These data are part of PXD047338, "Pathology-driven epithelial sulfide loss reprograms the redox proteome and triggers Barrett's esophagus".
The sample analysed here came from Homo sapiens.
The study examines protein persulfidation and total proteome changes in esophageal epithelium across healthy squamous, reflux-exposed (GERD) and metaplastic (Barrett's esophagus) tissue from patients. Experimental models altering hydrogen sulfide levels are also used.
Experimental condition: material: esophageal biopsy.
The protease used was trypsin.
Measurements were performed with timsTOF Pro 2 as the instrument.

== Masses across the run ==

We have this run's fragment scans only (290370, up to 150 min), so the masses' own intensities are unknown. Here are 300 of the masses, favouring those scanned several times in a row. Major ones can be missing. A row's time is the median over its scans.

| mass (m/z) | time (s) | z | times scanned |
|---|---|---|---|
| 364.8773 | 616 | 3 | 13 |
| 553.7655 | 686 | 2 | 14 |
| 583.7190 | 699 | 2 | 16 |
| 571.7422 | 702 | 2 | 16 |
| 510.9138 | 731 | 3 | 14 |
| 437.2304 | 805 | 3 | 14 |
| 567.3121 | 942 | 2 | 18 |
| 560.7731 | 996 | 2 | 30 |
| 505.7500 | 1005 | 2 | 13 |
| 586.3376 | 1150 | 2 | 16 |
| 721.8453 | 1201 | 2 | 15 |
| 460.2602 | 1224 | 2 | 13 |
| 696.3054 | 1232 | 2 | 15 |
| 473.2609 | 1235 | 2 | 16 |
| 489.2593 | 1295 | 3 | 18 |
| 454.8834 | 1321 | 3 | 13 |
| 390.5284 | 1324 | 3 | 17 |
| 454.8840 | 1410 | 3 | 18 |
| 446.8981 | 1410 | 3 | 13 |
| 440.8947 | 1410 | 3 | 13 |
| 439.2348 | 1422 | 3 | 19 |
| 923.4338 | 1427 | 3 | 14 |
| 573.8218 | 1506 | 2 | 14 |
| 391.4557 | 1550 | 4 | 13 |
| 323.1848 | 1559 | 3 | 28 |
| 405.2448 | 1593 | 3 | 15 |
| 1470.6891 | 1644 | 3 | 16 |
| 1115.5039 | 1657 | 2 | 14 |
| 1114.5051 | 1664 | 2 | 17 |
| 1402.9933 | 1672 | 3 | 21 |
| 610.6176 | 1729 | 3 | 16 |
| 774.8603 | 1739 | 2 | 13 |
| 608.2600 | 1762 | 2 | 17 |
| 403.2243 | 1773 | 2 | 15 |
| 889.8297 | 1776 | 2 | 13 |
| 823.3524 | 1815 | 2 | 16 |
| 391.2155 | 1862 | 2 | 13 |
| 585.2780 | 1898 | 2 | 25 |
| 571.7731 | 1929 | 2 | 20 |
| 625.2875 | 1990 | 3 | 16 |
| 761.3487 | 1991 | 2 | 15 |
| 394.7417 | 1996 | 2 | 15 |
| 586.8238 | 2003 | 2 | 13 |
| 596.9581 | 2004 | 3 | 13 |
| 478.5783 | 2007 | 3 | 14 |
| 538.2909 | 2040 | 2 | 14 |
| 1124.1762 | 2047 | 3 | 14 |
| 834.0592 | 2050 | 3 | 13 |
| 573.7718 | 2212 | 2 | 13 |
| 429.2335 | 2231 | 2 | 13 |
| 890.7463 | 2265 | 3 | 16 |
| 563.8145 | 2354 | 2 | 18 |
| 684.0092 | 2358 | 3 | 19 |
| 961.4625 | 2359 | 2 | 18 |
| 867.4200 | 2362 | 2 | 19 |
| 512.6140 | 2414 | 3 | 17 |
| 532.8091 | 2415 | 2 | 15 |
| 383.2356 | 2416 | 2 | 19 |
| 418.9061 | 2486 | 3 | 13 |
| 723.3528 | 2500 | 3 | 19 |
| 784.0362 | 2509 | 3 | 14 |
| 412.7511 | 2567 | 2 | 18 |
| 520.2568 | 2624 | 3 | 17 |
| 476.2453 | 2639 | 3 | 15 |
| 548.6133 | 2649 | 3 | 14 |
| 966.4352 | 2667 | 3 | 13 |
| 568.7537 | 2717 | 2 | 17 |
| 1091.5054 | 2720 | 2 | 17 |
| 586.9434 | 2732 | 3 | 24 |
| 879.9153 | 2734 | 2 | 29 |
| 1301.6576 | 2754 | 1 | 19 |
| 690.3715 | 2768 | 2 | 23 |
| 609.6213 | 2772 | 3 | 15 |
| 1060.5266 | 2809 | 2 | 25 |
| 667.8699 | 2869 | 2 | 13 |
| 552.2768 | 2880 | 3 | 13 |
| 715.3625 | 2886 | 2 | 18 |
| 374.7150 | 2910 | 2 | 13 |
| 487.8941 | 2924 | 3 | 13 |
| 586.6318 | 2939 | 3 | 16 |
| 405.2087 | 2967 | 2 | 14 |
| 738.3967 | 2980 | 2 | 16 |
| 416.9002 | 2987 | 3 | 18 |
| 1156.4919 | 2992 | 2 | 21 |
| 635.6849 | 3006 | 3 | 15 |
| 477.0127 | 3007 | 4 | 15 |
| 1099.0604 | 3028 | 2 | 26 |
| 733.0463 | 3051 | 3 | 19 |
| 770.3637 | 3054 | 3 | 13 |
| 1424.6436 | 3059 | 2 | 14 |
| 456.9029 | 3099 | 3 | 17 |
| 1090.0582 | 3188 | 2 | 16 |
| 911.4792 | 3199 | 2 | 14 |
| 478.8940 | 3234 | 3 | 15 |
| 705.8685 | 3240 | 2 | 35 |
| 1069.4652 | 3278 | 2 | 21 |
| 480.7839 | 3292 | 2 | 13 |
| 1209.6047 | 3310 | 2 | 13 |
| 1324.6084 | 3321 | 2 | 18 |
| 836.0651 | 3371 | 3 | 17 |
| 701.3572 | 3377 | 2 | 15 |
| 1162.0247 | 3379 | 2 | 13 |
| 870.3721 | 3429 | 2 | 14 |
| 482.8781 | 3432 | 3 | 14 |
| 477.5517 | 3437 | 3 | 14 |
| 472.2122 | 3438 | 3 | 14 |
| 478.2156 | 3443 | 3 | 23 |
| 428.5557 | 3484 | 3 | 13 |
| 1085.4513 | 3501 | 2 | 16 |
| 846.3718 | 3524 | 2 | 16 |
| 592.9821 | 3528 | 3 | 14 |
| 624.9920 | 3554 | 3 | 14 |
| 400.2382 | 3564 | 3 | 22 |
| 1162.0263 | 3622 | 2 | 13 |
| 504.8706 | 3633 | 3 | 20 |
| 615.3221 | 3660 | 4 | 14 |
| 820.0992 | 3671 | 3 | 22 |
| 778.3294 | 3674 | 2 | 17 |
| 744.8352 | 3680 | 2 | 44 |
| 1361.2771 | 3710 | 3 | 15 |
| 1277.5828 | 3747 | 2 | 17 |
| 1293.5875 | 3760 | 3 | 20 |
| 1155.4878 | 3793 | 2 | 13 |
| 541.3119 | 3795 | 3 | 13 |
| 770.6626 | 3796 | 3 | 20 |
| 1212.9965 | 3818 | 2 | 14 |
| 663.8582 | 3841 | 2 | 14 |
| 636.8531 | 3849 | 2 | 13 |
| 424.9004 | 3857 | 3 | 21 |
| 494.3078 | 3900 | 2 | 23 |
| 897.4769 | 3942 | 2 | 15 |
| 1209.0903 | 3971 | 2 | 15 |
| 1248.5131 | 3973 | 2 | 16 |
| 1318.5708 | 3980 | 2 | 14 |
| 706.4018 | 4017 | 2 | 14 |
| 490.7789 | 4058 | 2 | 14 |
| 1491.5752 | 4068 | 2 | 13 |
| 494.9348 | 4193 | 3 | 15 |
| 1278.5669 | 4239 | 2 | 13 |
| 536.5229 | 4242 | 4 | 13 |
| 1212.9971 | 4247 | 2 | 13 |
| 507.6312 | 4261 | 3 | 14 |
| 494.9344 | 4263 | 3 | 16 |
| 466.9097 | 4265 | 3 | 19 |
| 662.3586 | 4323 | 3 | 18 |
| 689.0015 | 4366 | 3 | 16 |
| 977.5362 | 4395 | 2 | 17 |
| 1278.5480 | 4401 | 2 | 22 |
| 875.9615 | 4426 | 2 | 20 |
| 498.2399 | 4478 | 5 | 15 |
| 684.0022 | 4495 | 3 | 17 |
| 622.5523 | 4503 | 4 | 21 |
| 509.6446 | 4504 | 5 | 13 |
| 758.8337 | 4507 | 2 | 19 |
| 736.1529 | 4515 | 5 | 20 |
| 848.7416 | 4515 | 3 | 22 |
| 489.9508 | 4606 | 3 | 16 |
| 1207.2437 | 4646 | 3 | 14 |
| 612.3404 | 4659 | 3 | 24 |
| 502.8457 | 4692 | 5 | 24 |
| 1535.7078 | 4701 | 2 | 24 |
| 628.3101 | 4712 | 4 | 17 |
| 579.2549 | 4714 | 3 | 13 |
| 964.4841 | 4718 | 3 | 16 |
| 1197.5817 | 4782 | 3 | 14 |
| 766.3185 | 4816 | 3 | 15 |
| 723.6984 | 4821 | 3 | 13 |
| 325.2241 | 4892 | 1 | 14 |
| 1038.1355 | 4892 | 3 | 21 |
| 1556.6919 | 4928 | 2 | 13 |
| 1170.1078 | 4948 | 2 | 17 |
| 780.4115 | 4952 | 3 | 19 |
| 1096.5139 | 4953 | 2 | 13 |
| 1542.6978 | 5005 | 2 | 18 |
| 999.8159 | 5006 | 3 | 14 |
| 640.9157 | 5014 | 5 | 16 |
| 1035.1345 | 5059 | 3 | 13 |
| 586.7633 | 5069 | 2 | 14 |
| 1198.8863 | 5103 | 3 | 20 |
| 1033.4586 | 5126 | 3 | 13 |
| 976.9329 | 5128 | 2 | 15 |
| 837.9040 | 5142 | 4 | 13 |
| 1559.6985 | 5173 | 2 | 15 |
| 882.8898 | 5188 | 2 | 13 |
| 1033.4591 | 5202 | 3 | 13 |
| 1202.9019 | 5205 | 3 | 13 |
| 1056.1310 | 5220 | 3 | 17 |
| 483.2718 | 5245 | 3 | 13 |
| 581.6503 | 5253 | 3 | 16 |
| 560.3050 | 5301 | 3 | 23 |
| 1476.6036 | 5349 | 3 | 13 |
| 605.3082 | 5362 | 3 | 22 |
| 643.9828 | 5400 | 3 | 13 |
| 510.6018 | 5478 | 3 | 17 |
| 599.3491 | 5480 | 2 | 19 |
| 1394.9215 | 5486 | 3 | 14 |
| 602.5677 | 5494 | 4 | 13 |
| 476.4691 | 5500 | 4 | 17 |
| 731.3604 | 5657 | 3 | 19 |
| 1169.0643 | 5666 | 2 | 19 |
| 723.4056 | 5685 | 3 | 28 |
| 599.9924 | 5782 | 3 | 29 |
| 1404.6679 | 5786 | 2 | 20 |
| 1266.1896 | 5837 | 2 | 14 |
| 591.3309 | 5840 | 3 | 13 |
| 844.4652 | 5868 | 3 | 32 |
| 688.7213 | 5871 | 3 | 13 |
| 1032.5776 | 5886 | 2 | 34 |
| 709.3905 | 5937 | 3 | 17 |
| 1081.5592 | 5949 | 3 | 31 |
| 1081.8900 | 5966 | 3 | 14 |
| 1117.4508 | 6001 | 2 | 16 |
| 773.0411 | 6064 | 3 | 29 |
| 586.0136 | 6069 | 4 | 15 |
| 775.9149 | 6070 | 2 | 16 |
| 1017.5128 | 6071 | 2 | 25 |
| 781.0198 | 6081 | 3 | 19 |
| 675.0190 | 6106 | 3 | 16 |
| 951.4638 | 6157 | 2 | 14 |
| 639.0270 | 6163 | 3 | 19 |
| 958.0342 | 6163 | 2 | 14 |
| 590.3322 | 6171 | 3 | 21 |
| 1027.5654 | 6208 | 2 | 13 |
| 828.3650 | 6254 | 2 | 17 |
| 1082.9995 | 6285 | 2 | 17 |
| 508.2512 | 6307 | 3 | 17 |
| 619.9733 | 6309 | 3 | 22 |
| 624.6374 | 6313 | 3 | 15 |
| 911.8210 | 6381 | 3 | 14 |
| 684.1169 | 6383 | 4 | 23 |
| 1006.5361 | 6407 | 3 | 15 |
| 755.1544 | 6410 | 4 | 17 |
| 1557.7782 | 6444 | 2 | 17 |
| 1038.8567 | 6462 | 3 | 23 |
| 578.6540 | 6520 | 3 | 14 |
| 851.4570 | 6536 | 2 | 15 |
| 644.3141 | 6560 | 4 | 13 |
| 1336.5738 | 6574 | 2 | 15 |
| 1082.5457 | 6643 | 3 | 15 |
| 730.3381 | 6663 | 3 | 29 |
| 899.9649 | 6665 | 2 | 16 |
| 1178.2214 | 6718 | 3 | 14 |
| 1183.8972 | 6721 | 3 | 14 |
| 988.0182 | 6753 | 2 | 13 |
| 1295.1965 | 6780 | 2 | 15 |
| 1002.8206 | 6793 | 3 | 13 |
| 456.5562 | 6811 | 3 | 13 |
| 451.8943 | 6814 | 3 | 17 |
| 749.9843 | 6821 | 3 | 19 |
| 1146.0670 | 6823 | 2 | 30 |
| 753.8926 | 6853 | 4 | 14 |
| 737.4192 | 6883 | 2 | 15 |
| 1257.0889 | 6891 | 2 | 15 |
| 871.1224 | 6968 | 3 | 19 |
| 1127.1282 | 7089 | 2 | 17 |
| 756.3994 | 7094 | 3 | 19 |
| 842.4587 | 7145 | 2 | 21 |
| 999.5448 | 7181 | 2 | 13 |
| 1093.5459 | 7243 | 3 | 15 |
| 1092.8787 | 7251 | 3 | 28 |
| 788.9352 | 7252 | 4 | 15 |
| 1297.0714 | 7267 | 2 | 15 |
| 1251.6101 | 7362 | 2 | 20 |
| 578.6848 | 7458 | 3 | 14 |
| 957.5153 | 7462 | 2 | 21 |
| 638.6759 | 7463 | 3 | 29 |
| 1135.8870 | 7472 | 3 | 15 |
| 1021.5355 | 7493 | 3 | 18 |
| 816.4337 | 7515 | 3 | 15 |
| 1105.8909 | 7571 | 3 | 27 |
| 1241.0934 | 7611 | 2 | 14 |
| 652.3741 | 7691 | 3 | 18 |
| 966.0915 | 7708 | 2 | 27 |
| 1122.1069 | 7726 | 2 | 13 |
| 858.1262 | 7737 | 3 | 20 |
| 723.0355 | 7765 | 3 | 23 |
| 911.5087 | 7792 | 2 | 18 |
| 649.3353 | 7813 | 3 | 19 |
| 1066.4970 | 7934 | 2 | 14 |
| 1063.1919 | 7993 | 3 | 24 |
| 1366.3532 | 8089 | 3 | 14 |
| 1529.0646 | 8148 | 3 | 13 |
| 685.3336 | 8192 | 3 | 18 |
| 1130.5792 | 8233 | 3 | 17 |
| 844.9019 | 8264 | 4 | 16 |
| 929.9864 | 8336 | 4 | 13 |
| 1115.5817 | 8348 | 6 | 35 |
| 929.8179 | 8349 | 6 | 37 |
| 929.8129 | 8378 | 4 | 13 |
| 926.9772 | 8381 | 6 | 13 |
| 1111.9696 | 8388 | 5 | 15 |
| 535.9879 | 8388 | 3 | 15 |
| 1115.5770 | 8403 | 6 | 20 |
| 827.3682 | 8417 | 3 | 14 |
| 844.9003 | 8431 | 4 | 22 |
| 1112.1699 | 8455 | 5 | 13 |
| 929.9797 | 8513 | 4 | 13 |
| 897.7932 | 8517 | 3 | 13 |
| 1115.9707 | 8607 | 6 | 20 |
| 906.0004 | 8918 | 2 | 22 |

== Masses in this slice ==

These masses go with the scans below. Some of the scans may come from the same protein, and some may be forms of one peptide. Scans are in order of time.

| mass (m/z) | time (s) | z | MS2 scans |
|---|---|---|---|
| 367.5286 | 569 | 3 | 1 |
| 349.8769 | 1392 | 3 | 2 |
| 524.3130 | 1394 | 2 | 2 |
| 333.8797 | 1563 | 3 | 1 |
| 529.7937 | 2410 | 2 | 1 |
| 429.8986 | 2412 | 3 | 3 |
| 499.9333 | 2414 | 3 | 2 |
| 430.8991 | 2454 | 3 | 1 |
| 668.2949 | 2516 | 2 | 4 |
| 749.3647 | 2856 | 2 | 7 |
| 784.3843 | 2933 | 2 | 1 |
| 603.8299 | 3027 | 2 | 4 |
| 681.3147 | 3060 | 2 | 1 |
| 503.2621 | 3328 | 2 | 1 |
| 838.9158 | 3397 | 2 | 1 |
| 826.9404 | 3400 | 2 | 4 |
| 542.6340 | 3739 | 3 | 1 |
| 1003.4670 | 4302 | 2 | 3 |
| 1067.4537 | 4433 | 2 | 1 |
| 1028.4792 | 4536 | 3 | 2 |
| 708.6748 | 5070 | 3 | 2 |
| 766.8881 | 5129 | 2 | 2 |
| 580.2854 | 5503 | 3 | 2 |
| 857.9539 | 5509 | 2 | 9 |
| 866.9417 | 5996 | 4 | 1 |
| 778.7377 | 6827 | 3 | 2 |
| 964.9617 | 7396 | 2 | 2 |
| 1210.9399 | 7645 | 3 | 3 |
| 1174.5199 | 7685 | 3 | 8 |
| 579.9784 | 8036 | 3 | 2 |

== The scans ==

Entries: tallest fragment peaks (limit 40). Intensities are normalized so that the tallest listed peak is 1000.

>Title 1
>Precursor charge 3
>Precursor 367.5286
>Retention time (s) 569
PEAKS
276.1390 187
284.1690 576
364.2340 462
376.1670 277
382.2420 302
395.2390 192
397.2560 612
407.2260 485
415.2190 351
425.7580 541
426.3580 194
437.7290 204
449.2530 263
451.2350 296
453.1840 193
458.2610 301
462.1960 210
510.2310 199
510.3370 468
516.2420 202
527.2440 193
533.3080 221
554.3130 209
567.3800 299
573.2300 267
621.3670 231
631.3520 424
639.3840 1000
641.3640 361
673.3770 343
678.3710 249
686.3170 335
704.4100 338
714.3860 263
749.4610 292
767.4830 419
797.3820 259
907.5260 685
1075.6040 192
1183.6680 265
Fragment annotation:
284.1690: y2
397.2560: y3
510.3370: y4
639.3840: y5
767.4830: y6
462.1960: b4
621.3670: y5-H2O
749.4610: y6-H2O
449.2530: y7-NH3++
527.2440: b5-CH4SO
573.2300: b5-H2O
686.3170: b6-H2O
364.2340: internal-LLH
Suggested sequence: GEM[Oxidation]KELLHK
Estimated confidence: 0.99
Protein: Protein S100-A2 (S100A2, P29034)

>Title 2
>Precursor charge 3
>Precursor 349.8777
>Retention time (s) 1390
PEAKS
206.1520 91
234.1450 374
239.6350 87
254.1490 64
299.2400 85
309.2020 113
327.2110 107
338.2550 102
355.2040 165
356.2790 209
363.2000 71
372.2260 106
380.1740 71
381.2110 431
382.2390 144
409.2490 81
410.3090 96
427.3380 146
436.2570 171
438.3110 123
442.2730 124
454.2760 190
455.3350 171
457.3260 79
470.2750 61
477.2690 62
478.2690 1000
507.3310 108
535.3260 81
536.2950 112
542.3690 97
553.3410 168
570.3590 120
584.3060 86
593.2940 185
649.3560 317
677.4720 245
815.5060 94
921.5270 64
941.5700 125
Fragment annotation:
234.1450: y2
381.2110: y3
478.2690: y4
239.6350: y4++
593.2940: y5
455.3350: b4
570.3590: b5
363.2000: y3-H2O
338.2550: b3-H2O
438.3110: b4-NH3
553.3410: b5-NH3
427.3380: a4
542.3690: a5
Suggested sequence: KKVVDPFSK
Estimated confidence: 0.99
Protein: Small ribosomal subunit protein eS1 (RPS3A, P61247)

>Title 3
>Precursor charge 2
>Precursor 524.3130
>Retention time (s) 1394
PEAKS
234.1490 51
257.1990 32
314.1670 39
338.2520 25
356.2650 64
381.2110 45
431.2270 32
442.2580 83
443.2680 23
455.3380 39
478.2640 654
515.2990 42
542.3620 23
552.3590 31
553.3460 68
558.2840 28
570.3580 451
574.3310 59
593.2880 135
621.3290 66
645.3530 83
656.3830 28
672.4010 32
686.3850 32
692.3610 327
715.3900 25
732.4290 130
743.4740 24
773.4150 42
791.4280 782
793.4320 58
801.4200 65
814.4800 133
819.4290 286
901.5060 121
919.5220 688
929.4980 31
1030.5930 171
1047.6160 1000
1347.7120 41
Same neutral mass as scan 2, at another charge and at about the same time. Recurring here: scan 2's b4, b5, y2, y3, y4 and y5.
Fragment annotation:
234.1490: y2
381.2110: y3
478.2640: y4
593.2880: y5
692.3610: y6
791.4280: y7
919.5220: y8
257.1990: b2
356.2650: b3
455.3380: b4
570.3580: b5
814.4800: b7
901.5060: b8
773.4150: y7-H2O
338.2520: b3-H2O
552.3590: b5-H2O
442.2580: b8-H2O++
542.3620: a5
515.2990: precursor-H2O++
1047.6160: precursor
Suggested sequence: KKVVDPFSK
Estimated confidence: 0.99
Protein: Small ribosomal subunit protein eS1 (RPS3A, P61247)

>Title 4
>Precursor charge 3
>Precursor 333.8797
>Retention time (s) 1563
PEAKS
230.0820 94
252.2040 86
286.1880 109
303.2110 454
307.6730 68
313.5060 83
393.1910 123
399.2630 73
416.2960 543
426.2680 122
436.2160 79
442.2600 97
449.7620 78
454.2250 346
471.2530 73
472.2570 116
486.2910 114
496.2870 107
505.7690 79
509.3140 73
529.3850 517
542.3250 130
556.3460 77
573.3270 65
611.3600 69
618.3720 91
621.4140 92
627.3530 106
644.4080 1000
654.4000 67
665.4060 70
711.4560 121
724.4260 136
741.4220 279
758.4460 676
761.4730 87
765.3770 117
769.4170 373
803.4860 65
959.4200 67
Fragment annotation:
303.2110: y2
416.2960: y3
529.3850: y4
644.4080: y5
758.4460: y6
471.2530: b4
286.1880: y2-NH3
399.2630: y3-NH3
741.4220: y6-NH3
454.2250: b4-NH3
Suggested sequence: KLNDLIKR
Estimated confidence: 0.99
Protein: EH domain-containing protein 4 (EHD4, Q9H223) (or a close relative)

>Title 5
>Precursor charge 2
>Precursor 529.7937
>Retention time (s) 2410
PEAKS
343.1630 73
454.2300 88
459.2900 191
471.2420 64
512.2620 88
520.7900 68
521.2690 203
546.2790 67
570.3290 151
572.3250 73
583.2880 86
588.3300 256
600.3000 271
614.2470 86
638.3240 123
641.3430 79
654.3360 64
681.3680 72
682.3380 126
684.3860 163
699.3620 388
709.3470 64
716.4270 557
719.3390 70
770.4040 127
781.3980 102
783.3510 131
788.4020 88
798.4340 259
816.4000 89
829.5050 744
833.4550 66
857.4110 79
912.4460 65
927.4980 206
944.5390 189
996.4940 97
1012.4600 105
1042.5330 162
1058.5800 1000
Fragment annotation:
459.2900: y4
588.3300: y5
716.4270: y6
829.5050: y7
944.5390: y8
343.1630: b3
600.3000: b5
699.3620: b6
798.4340: b7
570.3290: y5-H2O
927.4980: y8-NH3
454.2300: b4-NH3
682.3380: b6-NH3
781.3980: b7-NH3
520.7900: precursor-H2O++
1058.5800: precursor
Suggested sequence: NDLKEVVNK
Estimated confidence: 0.99
Protein: Small ribosomal subunit protein eS1 (RPS3A, P61247)

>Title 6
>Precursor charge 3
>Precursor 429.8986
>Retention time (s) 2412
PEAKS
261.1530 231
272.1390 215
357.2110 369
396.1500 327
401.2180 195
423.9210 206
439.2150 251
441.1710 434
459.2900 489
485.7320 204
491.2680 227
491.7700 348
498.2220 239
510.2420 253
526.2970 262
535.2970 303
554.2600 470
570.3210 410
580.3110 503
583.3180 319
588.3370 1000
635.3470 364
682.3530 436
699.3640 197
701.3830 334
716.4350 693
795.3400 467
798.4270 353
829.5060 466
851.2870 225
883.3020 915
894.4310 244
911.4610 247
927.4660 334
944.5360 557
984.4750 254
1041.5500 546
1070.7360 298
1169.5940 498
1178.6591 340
Against scan 5, this peptide measures about 229.10 Da heavier. Recurring here: scan 5's y4, y5, y6, y7 and y8.
Fragment annotation:
261.1530: y2
459.2900: y4
588.3370: y5
716.4350: y6
829.5060: y7
944.5360: y8
580.3110: y10++
570.3210: y5-H2O
1041.5500: y9-NH3
441.1710: b4-H2O
554.2600: b5-H2O
682.3530: b6-H2O
911.4610: b8-NH3
357.2110: internal-DLK
Suggested sequence: QTNDLKEVVNK
Estimated confidence: 0.99
Protein: Small ribosomal subunit protein eS1 (RPS3A, P61247)

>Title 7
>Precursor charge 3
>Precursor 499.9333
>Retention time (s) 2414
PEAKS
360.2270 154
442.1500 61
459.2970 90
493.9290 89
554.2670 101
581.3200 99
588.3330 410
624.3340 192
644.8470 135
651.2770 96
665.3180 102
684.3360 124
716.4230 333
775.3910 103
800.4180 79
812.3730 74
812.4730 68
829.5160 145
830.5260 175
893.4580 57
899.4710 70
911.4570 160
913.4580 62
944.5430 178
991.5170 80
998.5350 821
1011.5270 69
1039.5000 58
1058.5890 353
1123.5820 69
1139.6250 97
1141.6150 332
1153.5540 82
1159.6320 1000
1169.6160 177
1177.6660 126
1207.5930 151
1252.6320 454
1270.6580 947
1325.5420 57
Relative to scan 6, the neutral mass is about 210.10 Da heavier. The peaks in common include scan 6's y4, y5, y6, y7 and y8.
Fragment annotation:
360.2270: y3
459.2970: y4
588.3330: y5
716.4230: y6
829.5160: y7
944.5430: y8
1058.5890: y9
1159.6320: y10
554.2670: b5
1039.5000: b9
812.4730: y7-NH3
1141.6150: y10-H2O
1270.6580: y11-NH3
651.2770: b6-H2O
493.9290: precursor-H2O+++
Suggested sequence: [Glu->pyro-Glu]-EVQTNDLKEVVNK
Estimated confidence: 0.65
Other possibilities: none of these (prob. 0.35)
Protein: Small ribosomal subunit protein eS1 (RPS3A, P61247), if the peptide is right

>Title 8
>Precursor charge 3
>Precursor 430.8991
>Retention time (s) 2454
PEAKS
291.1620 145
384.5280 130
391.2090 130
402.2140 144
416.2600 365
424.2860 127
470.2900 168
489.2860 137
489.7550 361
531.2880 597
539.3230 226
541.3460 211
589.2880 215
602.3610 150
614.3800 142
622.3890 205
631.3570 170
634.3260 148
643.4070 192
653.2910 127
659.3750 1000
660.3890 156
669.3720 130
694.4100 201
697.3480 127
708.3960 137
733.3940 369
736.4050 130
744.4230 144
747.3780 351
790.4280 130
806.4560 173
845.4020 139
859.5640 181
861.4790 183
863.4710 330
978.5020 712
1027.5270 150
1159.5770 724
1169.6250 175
Fragment annotation:
416.2600: y3
531.2880: y4
659.3750: y5
806.4560: y6
863.4710: y7
978.5020: y8
489.7550: y8++
1159.5770: y10-H2O
Suggested sequence: IQADGFKDQLR
Estimated confidence: 0.99
Protein: Isoform 3 of Dystonin (DST, Q03001-3)

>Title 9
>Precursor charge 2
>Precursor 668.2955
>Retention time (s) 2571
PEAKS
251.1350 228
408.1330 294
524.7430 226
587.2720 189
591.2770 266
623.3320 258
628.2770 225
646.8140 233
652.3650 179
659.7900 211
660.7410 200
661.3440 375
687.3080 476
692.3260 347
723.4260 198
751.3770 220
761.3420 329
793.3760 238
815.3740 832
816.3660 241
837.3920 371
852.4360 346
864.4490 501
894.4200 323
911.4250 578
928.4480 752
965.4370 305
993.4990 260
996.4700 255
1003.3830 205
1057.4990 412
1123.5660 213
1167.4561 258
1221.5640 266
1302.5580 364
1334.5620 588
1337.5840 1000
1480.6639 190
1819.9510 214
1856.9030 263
Fragment annotation:
687.3080: y5
815.3740: y6
928.4480: y7
1057.4990: y8
408.1330: b3
864.4490: y7-CH4SO
911.4250: y7-NH3
993.4990: y8-CH4SO
659.7900: precursor-NH3++
Suggested sequence: DYELQTM[Oxidation]TYR
Estimated confidence: 0.90
Protein: Isoform 3 of Dystonin (DST, Q03001-3) (or a close relative)

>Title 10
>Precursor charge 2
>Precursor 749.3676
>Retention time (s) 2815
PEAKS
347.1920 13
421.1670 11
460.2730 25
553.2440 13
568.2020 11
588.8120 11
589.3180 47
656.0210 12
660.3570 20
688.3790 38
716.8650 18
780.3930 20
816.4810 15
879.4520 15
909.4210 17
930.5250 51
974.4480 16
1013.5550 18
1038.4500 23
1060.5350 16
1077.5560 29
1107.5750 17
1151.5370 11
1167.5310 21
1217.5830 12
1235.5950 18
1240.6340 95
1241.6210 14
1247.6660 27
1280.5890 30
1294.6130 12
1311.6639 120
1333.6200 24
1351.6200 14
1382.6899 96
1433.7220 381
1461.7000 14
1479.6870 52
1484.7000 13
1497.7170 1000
Fragment annotation:
460.2730: y4
930.5250: y8
1077.5560: y9
421.1670: b3
568.2020: b4
1038.4500: b8
1280.5890: b10
1351.6200: b11
1060.5350: y9-NH3
1333.6200: b11-H2O
1497.7170: precursor
Suggested sequence: YEQM[Oxidation]KRDAEIAK
Estimated confidence: 0.85
Other possibilities: none of these (prob. 0.15)
Protein: Meiosis-specific nuclear structural protein 1 (MNS1, Q8NEH6)

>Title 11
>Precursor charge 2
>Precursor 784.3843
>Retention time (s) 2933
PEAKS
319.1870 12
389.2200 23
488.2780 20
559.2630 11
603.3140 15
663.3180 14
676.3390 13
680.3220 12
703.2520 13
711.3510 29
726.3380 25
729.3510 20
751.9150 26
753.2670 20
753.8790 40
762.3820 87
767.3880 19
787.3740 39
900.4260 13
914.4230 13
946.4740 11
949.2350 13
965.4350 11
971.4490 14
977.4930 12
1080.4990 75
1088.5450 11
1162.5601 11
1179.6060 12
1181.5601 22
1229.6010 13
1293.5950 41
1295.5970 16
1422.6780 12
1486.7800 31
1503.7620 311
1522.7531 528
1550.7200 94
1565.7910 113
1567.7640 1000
Fragment annotation:
389.2200: y3
488.2780: y4
603.3140: y5
1080.4990: b8
1293.5950: b10
711.3510: b11++
1162.5601: b9-NH3
Suggested sequence: M[Dioxidation]QAFRIWDVNQK
Estimated confidence: 0.35
Other possibilities: MQAFRIW[Dioxidation]DVNQK (prob. 0.05); none of these (prob. 0.60)
Protein: Interleukin-1 receptor antagonist protein (IL1RN, P18510), if the peptide is right

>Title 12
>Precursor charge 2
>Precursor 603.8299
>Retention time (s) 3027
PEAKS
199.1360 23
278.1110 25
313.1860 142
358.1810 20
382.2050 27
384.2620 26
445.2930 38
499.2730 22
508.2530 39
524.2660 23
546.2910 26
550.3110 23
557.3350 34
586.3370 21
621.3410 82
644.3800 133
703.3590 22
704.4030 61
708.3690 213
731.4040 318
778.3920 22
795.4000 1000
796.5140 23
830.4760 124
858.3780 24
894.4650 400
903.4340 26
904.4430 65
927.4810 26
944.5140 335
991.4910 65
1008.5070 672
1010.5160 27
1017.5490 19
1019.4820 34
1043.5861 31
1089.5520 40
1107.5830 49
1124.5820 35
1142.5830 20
Fragment annotation:
508.2530: y4
621.3410: y5
708.3690: y6
795.4000: y7
894.4650: y8
1008.5070: y9
1107.5830: y10
313.1860: b3
557.3350: y5-CH4SO
731.4040: y7-CH4SO
830.4760: y8-CH4SO
944.5140: y9-CH4SO
991.4910: y9-NH3
1043.5861: y10-CH4SO
Suggested sequence: VVNVSSIM[Oxidation]SVR
Estimated confidence: 0.99
Protein: Carbonyl reductase [NADPH] 1 (CBR1, P16152)

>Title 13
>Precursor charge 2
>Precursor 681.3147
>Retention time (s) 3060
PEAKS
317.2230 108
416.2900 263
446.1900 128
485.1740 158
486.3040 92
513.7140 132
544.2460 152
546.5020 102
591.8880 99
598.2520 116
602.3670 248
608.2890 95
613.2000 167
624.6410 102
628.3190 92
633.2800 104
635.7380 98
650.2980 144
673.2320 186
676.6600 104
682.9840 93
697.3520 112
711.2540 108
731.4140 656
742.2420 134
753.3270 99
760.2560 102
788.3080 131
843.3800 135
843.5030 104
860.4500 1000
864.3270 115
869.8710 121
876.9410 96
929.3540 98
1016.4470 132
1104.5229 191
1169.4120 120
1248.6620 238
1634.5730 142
Fragment annotation:
317.2230: y3
416.2900: y4
602.3670: y5
731.4140: y6
860.4500: y7
1104.5229: y9
760.2560: b7
544.2460: y9-NH3++
608.2890: y11-NH3++
613.2000: b6-H2O
742.2420: b7-H2O
Suggested sequence: EGADEEEWVVAK
Estimated confidence: 0.99
Protein: EH domain-containing protein 4 (EHD4, Q9H223)

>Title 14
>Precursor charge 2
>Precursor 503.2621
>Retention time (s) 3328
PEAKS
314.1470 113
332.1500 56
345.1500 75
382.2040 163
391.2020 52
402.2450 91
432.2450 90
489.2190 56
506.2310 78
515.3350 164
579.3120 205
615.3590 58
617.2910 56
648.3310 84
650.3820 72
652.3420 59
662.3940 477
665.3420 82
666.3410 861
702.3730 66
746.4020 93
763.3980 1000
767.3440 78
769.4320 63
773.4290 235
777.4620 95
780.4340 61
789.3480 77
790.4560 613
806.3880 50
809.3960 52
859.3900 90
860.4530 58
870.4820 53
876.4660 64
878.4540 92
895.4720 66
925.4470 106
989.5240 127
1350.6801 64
Fragment annotation:
432.2450: y4
579.3120: y5
666.3410: y6
763.3980: y7
382.2040: y7++
876.4660: y8
648.3310: y6-H2O
617.2910: internal-PSFVGE
Suggested sequence: ELPSFVGEK
Estimated confidence: 0.99
Protein: Protein S100-A2 (S100A2, P29034)

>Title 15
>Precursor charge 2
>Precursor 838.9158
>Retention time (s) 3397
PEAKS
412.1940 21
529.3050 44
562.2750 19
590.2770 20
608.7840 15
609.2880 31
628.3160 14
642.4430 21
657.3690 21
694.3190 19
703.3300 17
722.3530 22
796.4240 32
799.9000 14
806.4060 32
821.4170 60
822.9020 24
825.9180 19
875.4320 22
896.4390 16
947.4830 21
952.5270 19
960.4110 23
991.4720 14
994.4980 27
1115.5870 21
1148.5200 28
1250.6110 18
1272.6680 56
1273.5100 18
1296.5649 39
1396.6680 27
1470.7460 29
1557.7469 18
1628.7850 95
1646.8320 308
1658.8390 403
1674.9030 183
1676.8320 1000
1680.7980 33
Fragment annotation:
529.3050: y5
994.4980: y9
1250.6110: y11
796.4240: b8
1148.5200: b11
Suggested sequence: GQAAVQQLQAEGLSPR and an aluminium ion in place of three protons (+23.958 Da), position not fixed by the fragments
Estimated confidence: 0.35
Other possibilities: none of these (prob. 0.65)
Protein: Carbonyl reductase [NADPH] 1 (CBR1, P16152) (or a close relative), if the peptide is right

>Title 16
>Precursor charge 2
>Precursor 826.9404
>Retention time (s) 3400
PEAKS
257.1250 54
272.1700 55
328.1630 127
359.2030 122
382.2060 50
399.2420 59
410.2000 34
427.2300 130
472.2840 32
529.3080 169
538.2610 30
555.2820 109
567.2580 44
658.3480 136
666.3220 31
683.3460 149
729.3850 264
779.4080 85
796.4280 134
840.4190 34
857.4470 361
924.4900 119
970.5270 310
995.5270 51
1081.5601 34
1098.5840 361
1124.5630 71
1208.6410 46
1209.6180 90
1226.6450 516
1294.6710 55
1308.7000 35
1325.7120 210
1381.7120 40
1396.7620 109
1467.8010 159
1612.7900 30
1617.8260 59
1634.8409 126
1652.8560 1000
Fragment annotation:
272.1700: y2
359.2030: y3
472.2840: y4
529.3080: y5
658.3480: y6
729.3850: y7
857.4470: y8
970.5270: y9
1098.5840: y10
1226.6450: y11
1325.7120: y12
1396.7620: y13
1467.8010: y14
257.1250: b3
328.1630: b4
427.2300: b5
555.2820: b6
683.3460: b7
796.4280: b8
924.4900: b9
995.5270: b10
1124.5630: b11
1294.6710: b13
1381.7120: b14
840.4190: y8-NH3
1081.5601: y10-NH3
1208.6410: y11-H2O
1209.6180: y11-NH3
1308.7000: y12-NH3
410.2000: b5-NH3
538.2610: b6-NH3
666.3220: b7-NH3
779.4080: b8-NH3
Suggested sequence: GQAAVQQLQAEGLSPR
Estimated confidence: 0.99
Protein: Carbonyl reductase [NADPH] 1 (CBR1, P16152) (or a close relative)

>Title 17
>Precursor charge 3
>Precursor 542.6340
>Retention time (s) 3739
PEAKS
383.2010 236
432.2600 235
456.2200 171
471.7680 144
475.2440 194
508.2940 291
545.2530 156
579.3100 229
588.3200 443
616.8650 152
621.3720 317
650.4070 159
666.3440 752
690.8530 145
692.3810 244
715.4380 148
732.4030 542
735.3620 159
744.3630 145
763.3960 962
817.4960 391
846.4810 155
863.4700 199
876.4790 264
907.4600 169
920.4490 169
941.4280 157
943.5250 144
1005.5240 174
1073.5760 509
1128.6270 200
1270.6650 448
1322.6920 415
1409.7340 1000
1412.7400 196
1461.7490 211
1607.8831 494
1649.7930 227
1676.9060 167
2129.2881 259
Against scan 14, this peptide measures about 620.37 Da heavier. Shared peaks include scan 14's y5, y6, y7 and y8. Moved by the same mass, divided by the ion's charge: that scan's y7++ to 692.3810 (y12++ here).
Fragment annotation:
579.3100: y5
666.3440: y6
763.3960: y7
876.4790: y8
1005.5240: y9
1270.6650: y11
692.3810: y12++
621.3720: b5
432.2600: b7++
732.4030: b6-H2O
846.4810: b7-NH3
943.5250: b8-NH3
471.7680: b8-H2O++
1461.7490: b13-H2O
Suggested sequence: ELLHKELPSFVGEK
Estimated confidence: 0.99
Protein: Protein S100-A2 (S100A2, P29034)

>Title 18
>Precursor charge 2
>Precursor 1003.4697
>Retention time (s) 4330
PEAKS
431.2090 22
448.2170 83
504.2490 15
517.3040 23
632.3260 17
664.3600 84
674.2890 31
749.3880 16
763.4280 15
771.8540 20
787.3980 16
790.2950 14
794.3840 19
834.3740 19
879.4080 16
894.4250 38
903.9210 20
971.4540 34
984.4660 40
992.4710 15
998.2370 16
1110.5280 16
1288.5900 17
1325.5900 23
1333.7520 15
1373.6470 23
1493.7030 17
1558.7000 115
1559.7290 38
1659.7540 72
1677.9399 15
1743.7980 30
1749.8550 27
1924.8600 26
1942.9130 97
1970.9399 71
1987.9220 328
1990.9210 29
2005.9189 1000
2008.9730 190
Fragment annotation:
517.3040: y4
664.3600: y5
763.4280: y6
1558.7000: y13
1659.7540: y14
903.9210: y15++
448.2170: b4
2005.9189: precursor
Suggested sequence: QAFTPSSTM[Oxidation]M[Oxidation]EVFLQEK
Estimated confidence: 0.90
Protein: Ubiquitin-associated protein 2-like (UBAP2L, Q14157)

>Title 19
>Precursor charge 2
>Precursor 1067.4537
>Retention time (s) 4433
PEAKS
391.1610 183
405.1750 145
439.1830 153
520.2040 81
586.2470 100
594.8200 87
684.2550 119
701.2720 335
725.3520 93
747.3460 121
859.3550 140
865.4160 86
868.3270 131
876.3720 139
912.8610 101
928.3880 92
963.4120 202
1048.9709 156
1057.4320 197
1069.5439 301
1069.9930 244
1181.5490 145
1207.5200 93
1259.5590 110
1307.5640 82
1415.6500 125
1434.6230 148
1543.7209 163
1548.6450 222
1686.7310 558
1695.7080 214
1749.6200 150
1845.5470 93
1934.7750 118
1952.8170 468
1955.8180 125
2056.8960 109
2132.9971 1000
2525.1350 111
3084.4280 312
Fragment annotation:
439.1830: y3
586.2470: y4
701.2720: y5
928.3880: y7
405.1750: b4
876.3720: b8
963.4120: b9
1548.6450: b14
1695.7080: b15
1952.8170: b17
684.2550: y5-NH3
859.3550: b8-NH3
1934.7750: b17-H2O
391.1610: internal-DFQ
520.2040: internal-DFQE
Suggested sequence: LM[Oxidation]GSLDENSDQQVDFQEY
Estimated confidence: 0.90
Protein: Protein S100-A2 (S100A2, P29034)

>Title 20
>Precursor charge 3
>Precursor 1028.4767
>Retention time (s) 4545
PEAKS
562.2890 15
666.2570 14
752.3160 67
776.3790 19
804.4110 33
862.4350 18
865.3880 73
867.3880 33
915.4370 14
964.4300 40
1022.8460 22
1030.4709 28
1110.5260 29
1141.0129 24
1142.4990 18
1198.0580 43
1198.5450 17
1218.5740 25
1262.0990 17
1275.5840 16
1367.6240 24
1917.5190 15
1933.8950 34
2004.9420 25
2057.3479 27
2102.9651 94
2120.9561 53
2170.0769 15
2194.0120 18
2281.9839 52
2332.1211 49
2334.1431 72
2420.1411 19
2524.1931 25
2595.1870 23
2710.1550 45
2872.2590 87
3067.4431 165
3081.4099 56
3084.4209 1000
Fragment annotation:
1110.5260: y18++
2334.1431: y19
867.3880: b15++
Suggested sequence: [Acetyl]-MMTSVGTNRARGNWEQPQNQNQTQHK
Estimated confidence: 0.30
Other possibilities: none of these (prob. 0.70)
Protein: Ubiquitin-associated protein 2-like (UBAP2L, Q14157), if the peptide is right

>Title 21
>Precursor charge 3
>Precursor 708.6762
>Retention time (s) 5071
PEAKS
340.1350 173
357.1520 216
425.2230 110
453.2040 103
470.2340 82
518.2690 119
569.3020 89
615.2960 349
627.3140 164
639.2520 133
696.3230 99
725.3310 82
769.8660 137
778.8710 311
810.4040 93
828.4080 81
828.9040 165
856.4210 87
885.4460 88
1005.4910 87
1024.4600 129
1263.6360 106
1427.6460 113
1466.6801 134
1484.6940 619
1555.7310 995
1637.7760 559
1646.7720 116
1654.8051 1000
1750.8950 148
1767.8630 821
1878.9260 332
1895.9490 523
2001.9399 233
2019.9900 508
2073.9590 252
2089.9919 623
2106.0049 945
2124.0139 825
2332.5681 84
Fragment annotation:
1484.6940: y13
1555.7310: y14
1654.8051: y15
1767.8630: y16
1895.9490: y17
1005.4910: y18++
357.1520: b3
470.2340: b4
569.3020: b5
639.2520: y5-NH3
1466.6801: y13-H2O
769.8660: y14-NH3++
1637.7760: y15-NH3
1878.9260: y17-NH3
453.2040: b4-NH3
2124.0139: precursor
Suggested sequence: NNQLVAGYLQGPNVNLEEK + an aluminium ion in place of three protons (+23.958 Da) (site open)
Estimated confidence: 0.40
Other possibilities: none of these (prob. 0.60)
Protein: Interleukin-1 receptor antagonist protein (IL1RN, P18510), if the peptide is right

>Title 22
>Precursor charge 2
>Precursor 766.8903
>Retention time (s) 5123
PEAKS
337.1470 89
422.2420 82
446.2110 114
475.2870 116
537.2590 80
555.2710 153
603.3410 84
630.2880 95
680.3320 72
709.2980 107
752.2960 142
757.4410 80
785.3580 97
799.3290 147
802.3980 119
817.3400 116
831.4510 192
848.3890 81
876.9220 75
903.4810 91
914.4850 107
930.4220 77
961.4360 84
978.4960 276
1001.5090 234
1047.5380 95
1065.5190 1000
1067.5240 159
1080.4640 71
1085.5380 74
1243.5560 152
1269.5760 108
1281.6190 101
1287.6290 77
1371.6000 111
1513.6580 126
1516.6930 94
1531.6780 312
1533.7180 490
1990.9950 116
Fragment annotation:
475.2870: y4
603.3410: y5
831.4510: y7
978.4960: y8
1065.5190: y9
555.2710: b6
817.3400: b8
930.4220: b9
914.4850: y8-CH4SO
337.1470: b4-H2O
537.2590: b6-H2O
799.3290: b8-H2O
Suggested sequence: [Gln->pyro-Glu]-QVGSISM[Oxidation]DLQLTNK
Estimated confidence: 0.90
Protein: AP-1 complex subunit beta-1 (AP1B1, Q10567)

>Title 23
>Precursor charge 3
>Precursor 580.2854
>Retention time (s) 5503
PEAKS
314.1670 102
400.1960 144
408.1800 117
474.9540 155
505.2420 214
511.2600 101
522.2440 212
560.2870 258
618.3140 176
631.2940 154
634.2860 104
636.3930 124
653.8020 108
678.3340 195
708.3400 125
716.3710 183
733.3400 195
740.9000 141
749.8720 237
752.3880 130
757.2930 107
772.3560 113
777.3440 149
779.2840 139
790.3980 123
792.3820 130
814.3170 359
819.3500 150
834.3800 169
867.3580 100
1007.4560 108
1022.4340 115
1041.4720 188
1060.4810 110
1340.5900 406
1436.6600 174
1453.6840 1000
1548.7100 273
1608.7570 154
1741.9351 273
Fragment annotation:
505.2420: y4
618.3140: y5
733.3400: y6
834.3800: y7
678.3340: b6
792.3820: b7
400.1960: y3-H2O
522.2440: y9-H2O++
1608.7570: y14-NH3
Suggested sequence: LQLEAVNITDLSENR with an aluminium ion in place of three protons (+23.958 Da) (unlocalised)
Estimated confidence: 0.40
Other possibilities: none of these (prob. 0.60)
Protein: Interleukin-1 receptor antagonist protein (IL1RN, P18510), if the peptide is right

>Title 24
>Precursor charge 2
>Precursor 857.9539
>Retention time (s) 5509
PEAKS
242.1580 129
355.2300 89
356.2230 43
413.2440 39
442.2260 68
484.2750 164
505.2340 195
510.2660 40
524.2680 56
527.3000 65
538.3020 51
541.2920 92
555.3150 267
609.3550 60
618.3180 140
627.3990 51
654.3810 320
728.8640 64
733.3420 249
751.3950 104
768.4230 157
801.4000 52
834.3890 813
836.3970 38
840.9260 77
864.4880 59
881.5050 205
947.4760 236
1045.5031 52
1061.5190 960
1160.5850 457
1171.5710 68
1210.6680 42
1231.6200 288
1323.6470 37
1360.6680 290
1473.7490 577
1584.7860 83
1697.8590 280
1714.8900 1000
Fragment annotation:
505.2340: y4
618.3180: y5
733.3420: y6
834.3890: y7
947.4760: y8
1061.5190: y9
1160.5850: y10
1231.6200: y11
1360.6680: y12
1473.7490: y13
801.4000: y14++
355.2300: b3
484.2750: b4
555.3150: b5
654.3810: b6
768.4230: b7
881.5050: b8
1210.6680: b11
728.8640: y13-NH3++
1584.7860: y14-NH3
751.3950: b7-NH3
864.4880: b8-NH3
1714.8900: precursor
442.2260: internal-QLEA
Suggested sequence: LQLEAVNITDLSENR
Estimated confidence: 0.99
Protein: Interleukin-1 receptor antagonist protein (IL1RN, P18510)

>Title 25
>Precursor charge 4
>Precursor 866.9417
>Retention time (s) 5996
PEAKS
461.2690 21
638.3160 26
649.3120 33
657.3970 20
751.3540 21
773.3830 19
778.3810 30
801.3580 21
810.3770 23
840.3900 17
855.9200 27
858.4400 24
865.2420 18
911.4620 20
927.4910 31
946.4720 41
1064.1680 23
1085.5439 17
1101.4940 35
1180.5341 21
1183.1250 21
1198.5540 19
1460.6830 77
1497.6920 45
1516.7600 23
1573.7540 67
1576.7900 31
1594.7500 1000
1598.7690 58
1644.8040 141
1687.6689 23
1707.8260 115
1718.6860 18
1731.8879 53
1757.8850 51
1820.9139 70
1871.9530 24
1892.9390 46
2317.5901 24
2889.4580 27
Fragment annotation:
1085.5439: y10
1497.6920: y14
1594.7500: y15
1707.8260: y16
1820.9139: y17
946.4720: y18++
1101.4940: b11
1198.5540: b12
649.3120: b13++
1460.6830: b14
1573.7540: b15
1644.8040: b16
1757.8850: b17
1180.5341: b12-H2O
778.3810: b15-H2O++
927.4910: b18-NH3++
657.3970: internal-PVYLAL
Suggested sequence: ATKSPEEGAETPVYLALLPPDAEGPHGQFVSEK
Estimated confidence: 0.90
Protein: Carbonyl reductase [NADPH] 1 (CBR1, P16152)

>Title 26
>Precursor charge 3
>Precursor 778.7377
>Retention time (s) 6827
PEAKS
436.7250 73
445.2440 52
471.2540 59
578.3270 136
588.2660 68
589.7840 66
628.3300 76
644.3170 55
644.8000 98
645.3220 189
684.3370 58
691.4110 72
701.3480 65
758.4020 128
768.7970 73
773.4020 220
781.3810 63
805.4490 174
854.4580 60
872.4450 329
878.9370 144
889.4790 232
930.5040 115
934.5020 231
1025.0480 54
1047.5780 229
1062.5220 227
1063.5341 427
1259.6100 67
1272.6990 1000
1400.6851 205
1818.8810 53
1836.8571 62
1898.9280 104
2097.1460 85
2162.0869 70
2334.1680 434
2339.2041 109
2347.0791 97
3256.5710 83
Fragment annotation:
578.3270: y5
691.4110: y6
805.4490: y7
934.5020: y8
1047.5780: y9
1272.6990: y11
471.2540: b4
645.3220: b6
758.4020: b7
872.4450: b8
436.7250: b8++
1062.5220: b9
644.3170: b11++
878.9370: b15++
628.3300: y11-NH3++
Suggested sequence: KVNESSLNW[Trp->Kynurenin]PQLENIGNFIK
Estimated confidence: 0.90
Protein: Calponin-3 (CNN3, Q15417)

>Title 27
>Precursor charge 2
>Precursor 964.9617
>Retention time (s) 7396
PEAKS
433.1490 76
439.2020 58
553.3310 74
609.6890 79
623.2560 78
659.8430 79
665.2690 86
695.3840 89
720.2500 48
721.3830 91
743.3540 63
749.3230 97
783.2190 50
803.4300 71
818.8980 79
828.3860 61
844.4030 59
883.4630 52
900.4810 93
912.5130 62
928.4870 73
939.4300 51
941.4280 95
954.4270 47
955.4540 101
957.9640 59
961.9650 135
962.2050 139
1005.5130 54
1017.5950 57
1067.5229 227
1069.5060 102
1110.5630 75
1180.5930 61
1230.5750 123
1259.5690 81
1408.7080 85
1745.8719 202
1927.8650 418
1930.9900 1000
Fragment annotation:
954.4270: y7
1067.5229: y8
1180.5930: y9
1408.7080: y11
749.3230: b7
818.8980: y14-NH3++
844.4030: b8-H2O
Suggested sequence: M[Oxidation]QSSADLIIQEFM[Oxidation]DLR
Estimated confidence: 0.90
Protein: Isoform 3 of Dystonin (DST, Q03001-3) (or a close relative)

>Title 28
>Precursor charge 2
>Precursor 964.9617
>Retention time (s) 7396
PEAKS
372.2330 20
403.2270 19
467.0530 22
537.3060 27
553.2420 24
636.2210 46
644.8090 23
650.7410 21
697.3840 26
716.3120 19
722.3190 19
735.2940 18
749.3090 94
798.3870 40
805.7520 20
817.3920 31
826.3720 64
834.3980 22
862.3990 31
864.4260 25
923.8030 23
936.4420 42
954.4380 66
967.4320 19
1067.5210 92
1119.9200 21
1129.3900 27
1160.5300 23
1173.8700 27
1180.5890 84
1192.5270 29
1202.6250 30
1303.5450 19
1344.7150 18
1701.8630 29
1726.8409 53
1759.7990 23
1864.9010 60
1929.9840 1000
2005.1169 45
Same precursor as scan 27 and at about the same time. Recurring here: scan 27's b7, y7, y8 and y9.
Fragment annotation:
403.2270: y3
826.3720: y6
954.4380: y7
1067.5210: y8
1180.5890: y9
636.2210: b6
749.3090: b7
862.3990: b8
936.4420: y7-H2O
1344.7150: y11-CH4SO
834.3980: a8
Suggested sequence: M[Oxidation]QSSADLIIQEFM[Oxidation]DLR
Estimated confidence: 0.90
Protein: Isoform 3 of Dystonin (DST, Q03001-3) (or a close relative)

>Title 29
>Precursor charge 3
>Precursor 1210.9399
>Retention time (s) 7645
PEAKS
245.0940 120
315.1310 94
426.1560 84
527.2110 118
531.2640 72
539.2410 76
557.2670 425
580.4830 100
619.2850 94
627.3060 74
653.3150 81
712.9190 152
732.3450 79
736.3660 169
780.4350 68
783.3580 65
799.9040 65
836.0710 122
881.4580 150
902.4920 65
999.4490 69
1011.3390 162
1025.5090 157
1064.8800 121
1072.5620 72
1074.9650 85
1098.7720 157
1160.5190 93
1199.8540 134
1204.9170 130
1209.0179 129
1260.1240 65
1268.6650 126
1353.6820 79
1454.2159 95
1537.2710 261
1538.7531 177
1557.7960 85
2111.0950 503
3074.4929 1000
Fragment annotation:
783.3580: y6
619.2850: y10++
732.3450: y12++
1353.6820: y24++
3074.4929: y28
315.1310: b3
557.2670: b5
2111.0950: b20
426.1560: b4-H2O
539.2410: b5-H2O
1204.9170: precursor-H2O+++
Suggested sequence: AQDEIPALSVSRPQTGLSFLGPEPEDLEDLYSR[Deamidated]
Estimated confidence: 0.30
Other possibilities: AQDEIPALSVSRPQTGLSFLGPEPEDLEDLYSR as its M+1 isotope (prob. 0.05); none of these (prob. 0.65)
Protein: 26S proteasome regulatory subunit 6B (PSMC4, P43686), if the peptide is right

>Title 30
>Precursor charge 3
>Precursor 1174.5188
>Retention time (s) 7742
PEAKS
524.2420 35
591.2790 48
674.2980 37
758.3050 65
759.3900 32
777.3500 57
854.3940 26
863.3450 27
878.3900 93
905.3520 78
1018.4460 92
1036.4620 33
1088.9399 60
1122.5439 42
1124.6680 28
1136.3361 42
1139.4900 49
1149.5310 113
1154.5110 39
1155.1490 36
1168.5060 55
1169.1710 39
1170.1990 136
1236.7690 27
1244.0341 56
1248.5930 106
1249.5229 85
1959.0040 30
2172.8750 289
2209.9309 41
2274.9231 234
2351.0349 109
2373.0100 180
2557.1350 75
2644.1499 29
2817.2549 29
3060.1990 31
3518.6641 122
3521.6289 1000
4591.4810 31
Fragment annotation:
524.2420: y4
905.3520: y7
1018.4460: y8
674.2980: y11++
2172.8750: y18
2373.0100: y20
2557.1350: y22
2644.1499: y23
591.2790: b5
777.3500: b7
878.3900: b8
1036.4620: b10
1149.5310: b11
1248.5930: b12
2209.9309: y19-CH4SO
1168.5060: precursor-H2O+++
Suggested sequence: SNLFEDATSALVTGQSYENM[Oxidation]VTEIM[Dioxidation]SMGYER
Estimated confidence: 0.20
Other possibilities: SNLFEDATSALVTGQSYENM[Oxidation]VTEIMSM[Dioxidation]GYER (prob. 0.20); none of these (prob. 0.60)
Protein: UV excision repair protein RAD23 homolog B (RAD23B, P54727), if the peptide is right

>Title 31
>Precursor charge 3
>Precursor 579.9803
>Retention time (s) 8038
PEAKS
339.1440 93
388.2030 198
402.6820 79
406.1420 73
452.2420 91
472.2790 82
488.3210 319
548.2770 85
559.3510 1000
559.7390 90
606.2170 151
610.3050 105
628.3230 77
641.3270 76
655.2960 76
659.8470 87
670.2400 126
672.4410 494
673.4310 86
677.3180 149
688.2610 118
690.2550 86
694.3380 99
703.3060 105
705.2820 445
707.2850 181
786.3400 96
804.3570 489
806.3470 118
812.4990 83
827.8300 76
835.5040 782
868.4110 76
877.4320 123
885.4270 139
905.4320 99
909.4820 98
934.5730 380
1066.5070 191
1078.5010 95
Fragment annotation:
488.3210: y4
559.3510: y5
672.4410: y6
835.5040: y7
934.5730: y8
606.2170: b5
705.2820: b6
804.3570: b7
1066.5070: b9
688.2610: b6-NH3
786.3400: b7-H2O
885.4270: b8-H2O
Suggested sequence: TNDQM[Oxidation]VVVYLASLIR
Estimated confidence: 0.99
Protein: 26S proteasome non-ATPase regulatory subunit 7 (PSMD7, P51665)

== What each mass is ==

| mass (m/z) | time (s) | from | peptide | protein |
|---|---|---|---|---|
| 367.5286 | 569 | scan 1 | GEM[Oxidation]KELLHK | S100A2 |
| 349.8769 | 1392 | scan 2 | KKVVDPFSK | RPS3A |
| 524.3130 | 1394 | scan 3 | KKVVDPFSK | RPS3A |
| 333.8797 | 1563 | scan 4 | KLNDLIKR | EHD4 (or a close relative) |
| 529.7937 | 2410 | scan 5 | NDLKEVVNK | RPS3A |
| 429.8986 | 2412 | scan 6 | QTNDLKEVVNK | RPS3A |
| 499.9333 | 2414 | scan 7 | [Glu->pyro-Glu]-EVQTNDLKEVVNK (uncertain) | RPS3A, if the peptide is right |
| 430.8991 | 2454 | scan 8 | IQADGFKDQLR | DST |
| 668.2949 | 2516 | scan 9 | DYELQTM[Oxidation]TYR | DST (or a close relative) |
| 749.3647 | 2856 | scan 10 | YEQM[Oxidation]KRDAEIAK | MNS1 |
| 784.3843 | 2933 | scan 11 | M[Dioxidation]QAFRIWDVNQK (only a guess) | IL1RN, if the peptide is right |
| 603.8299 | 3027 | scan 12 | VVNVSSIM[Oxidation]SVR | CBR1 |
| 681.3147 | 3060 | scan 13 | EGADEEEWVVAK | EHD4 |
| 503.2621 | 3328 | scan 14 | ELPSFVGEK | S100A2 |
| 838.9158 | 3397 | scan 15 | GQAAVQQLQAEGLSPR with an aluminium ion in place of three protons (+23.958 Da); the site is not settled (only a guess) | CBR1 (or a close relative), if the peptide is right |
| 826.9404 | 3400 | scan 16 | GQAAVQQLQAEGLSPR | CBR1 (or a close relative) |
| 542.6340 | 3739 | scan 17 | ELLHKELPSFVGEK | S100A2 |
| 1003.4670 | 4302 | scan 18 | QAFTPSSTM[Oxidation]M[Oxidation]EVFLQEK | UBAP2L |
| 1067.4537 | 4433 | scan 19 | LM[Oxidation]GSLDENSDQQVDFQEY | S100A2 |
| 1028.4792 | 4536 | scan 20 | [Acetyl]-MMTSVGTNRARGNWEQPQNQNQTQHK (only a guess) | UBAP2L, if the peptide is right |
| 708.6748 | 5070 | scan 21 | NNQLVAGYLQGPNVNLEEK with an aluminium ion in place of three protons (+23.958 Da) (unlocalised) (only a guess) | IL1RN, if the peptide is right |
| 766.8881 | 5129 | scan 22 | [Gln->pyro-Glu]-QVGSISM[Oxidation]DLQLTNK | AP1B1 |
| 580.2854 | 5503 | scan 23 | LQLEAVNITDLSENR + an aluminium ion in place of three protons (+23.958 Da) (site open) (only a guess) | IL1RN, if the peptide is right |
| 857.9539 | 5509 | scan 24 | LQLEAVNITDLSENR | IL1RN |
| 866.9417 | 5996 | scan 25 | ATKSPEEGAETPVYLALLPPDAEGPHGQFVSEK | CBR1 |
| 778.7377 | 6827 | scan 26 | KVNESSLNW[Trp->Kynurenin]PQLENIGNFIK | CNN3 |
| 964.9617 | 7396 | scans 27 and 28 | M[Oxidation]QSSADLIIQEFM[Oxidation]DLR | DST (or a close relative) |
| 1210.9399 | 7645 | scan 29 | AQDEIPALSVSRPQTGLSFLGPEPEDLEDLYSR[Deamidated] (only a guess) | PSMC4, if the peptide is right |
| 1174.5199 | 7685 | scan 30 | SNLFEDATSALVTGQSYENM[Oxidation]VTEIM[Dioxidation]SMGYER (only a guess) | RAD23B, if the peptide is right |
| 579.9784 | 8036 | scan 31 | TNDQM[Oxidation]VVVYLASLIR | PSMD7 |

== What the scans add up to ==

- Scans 1, 14, 17 and 19: 4 peptides of Protein S100-A2 (S100A2, P29034). These scans cover residues 33-50 and 59-76 of its 98 residues.
- Scans 2, 3, 5 and 6: 3 peptides of Small ribosomal subunit protein eS1 (RPS3A, P61247). These scans cover residues 19-27 and 177-187 of its 264 residues. Scan 7 may belong here too.
- Scans 4 and 13: 2 peptides of EH domain-containing protein 4 (EHD4, Q9H223). These scans cover residues 296-303 and 435-446 of its 541 residues. 1 of the peptides could also come from a close relative.
- Scans 8, 9, 27 and 28: 3 peptides of Isoform 3 of Dystonin (DST, Q03001-3). These scans cover residues 1038-1047, 1063-1078 and 1616-1626 of its 2649 residues. 2 of the peptides could also come from a close relative.
- Scans 12, 16 and 25: 3 peptides of Carbonyl reductase [NADPH] 1 (CBR1, P16152). These scans cover residues 43-58, 135-145 and 240-272 of its 277 residues. 1 of the peptides could also come from a close relative. Scan 15 may belong here too.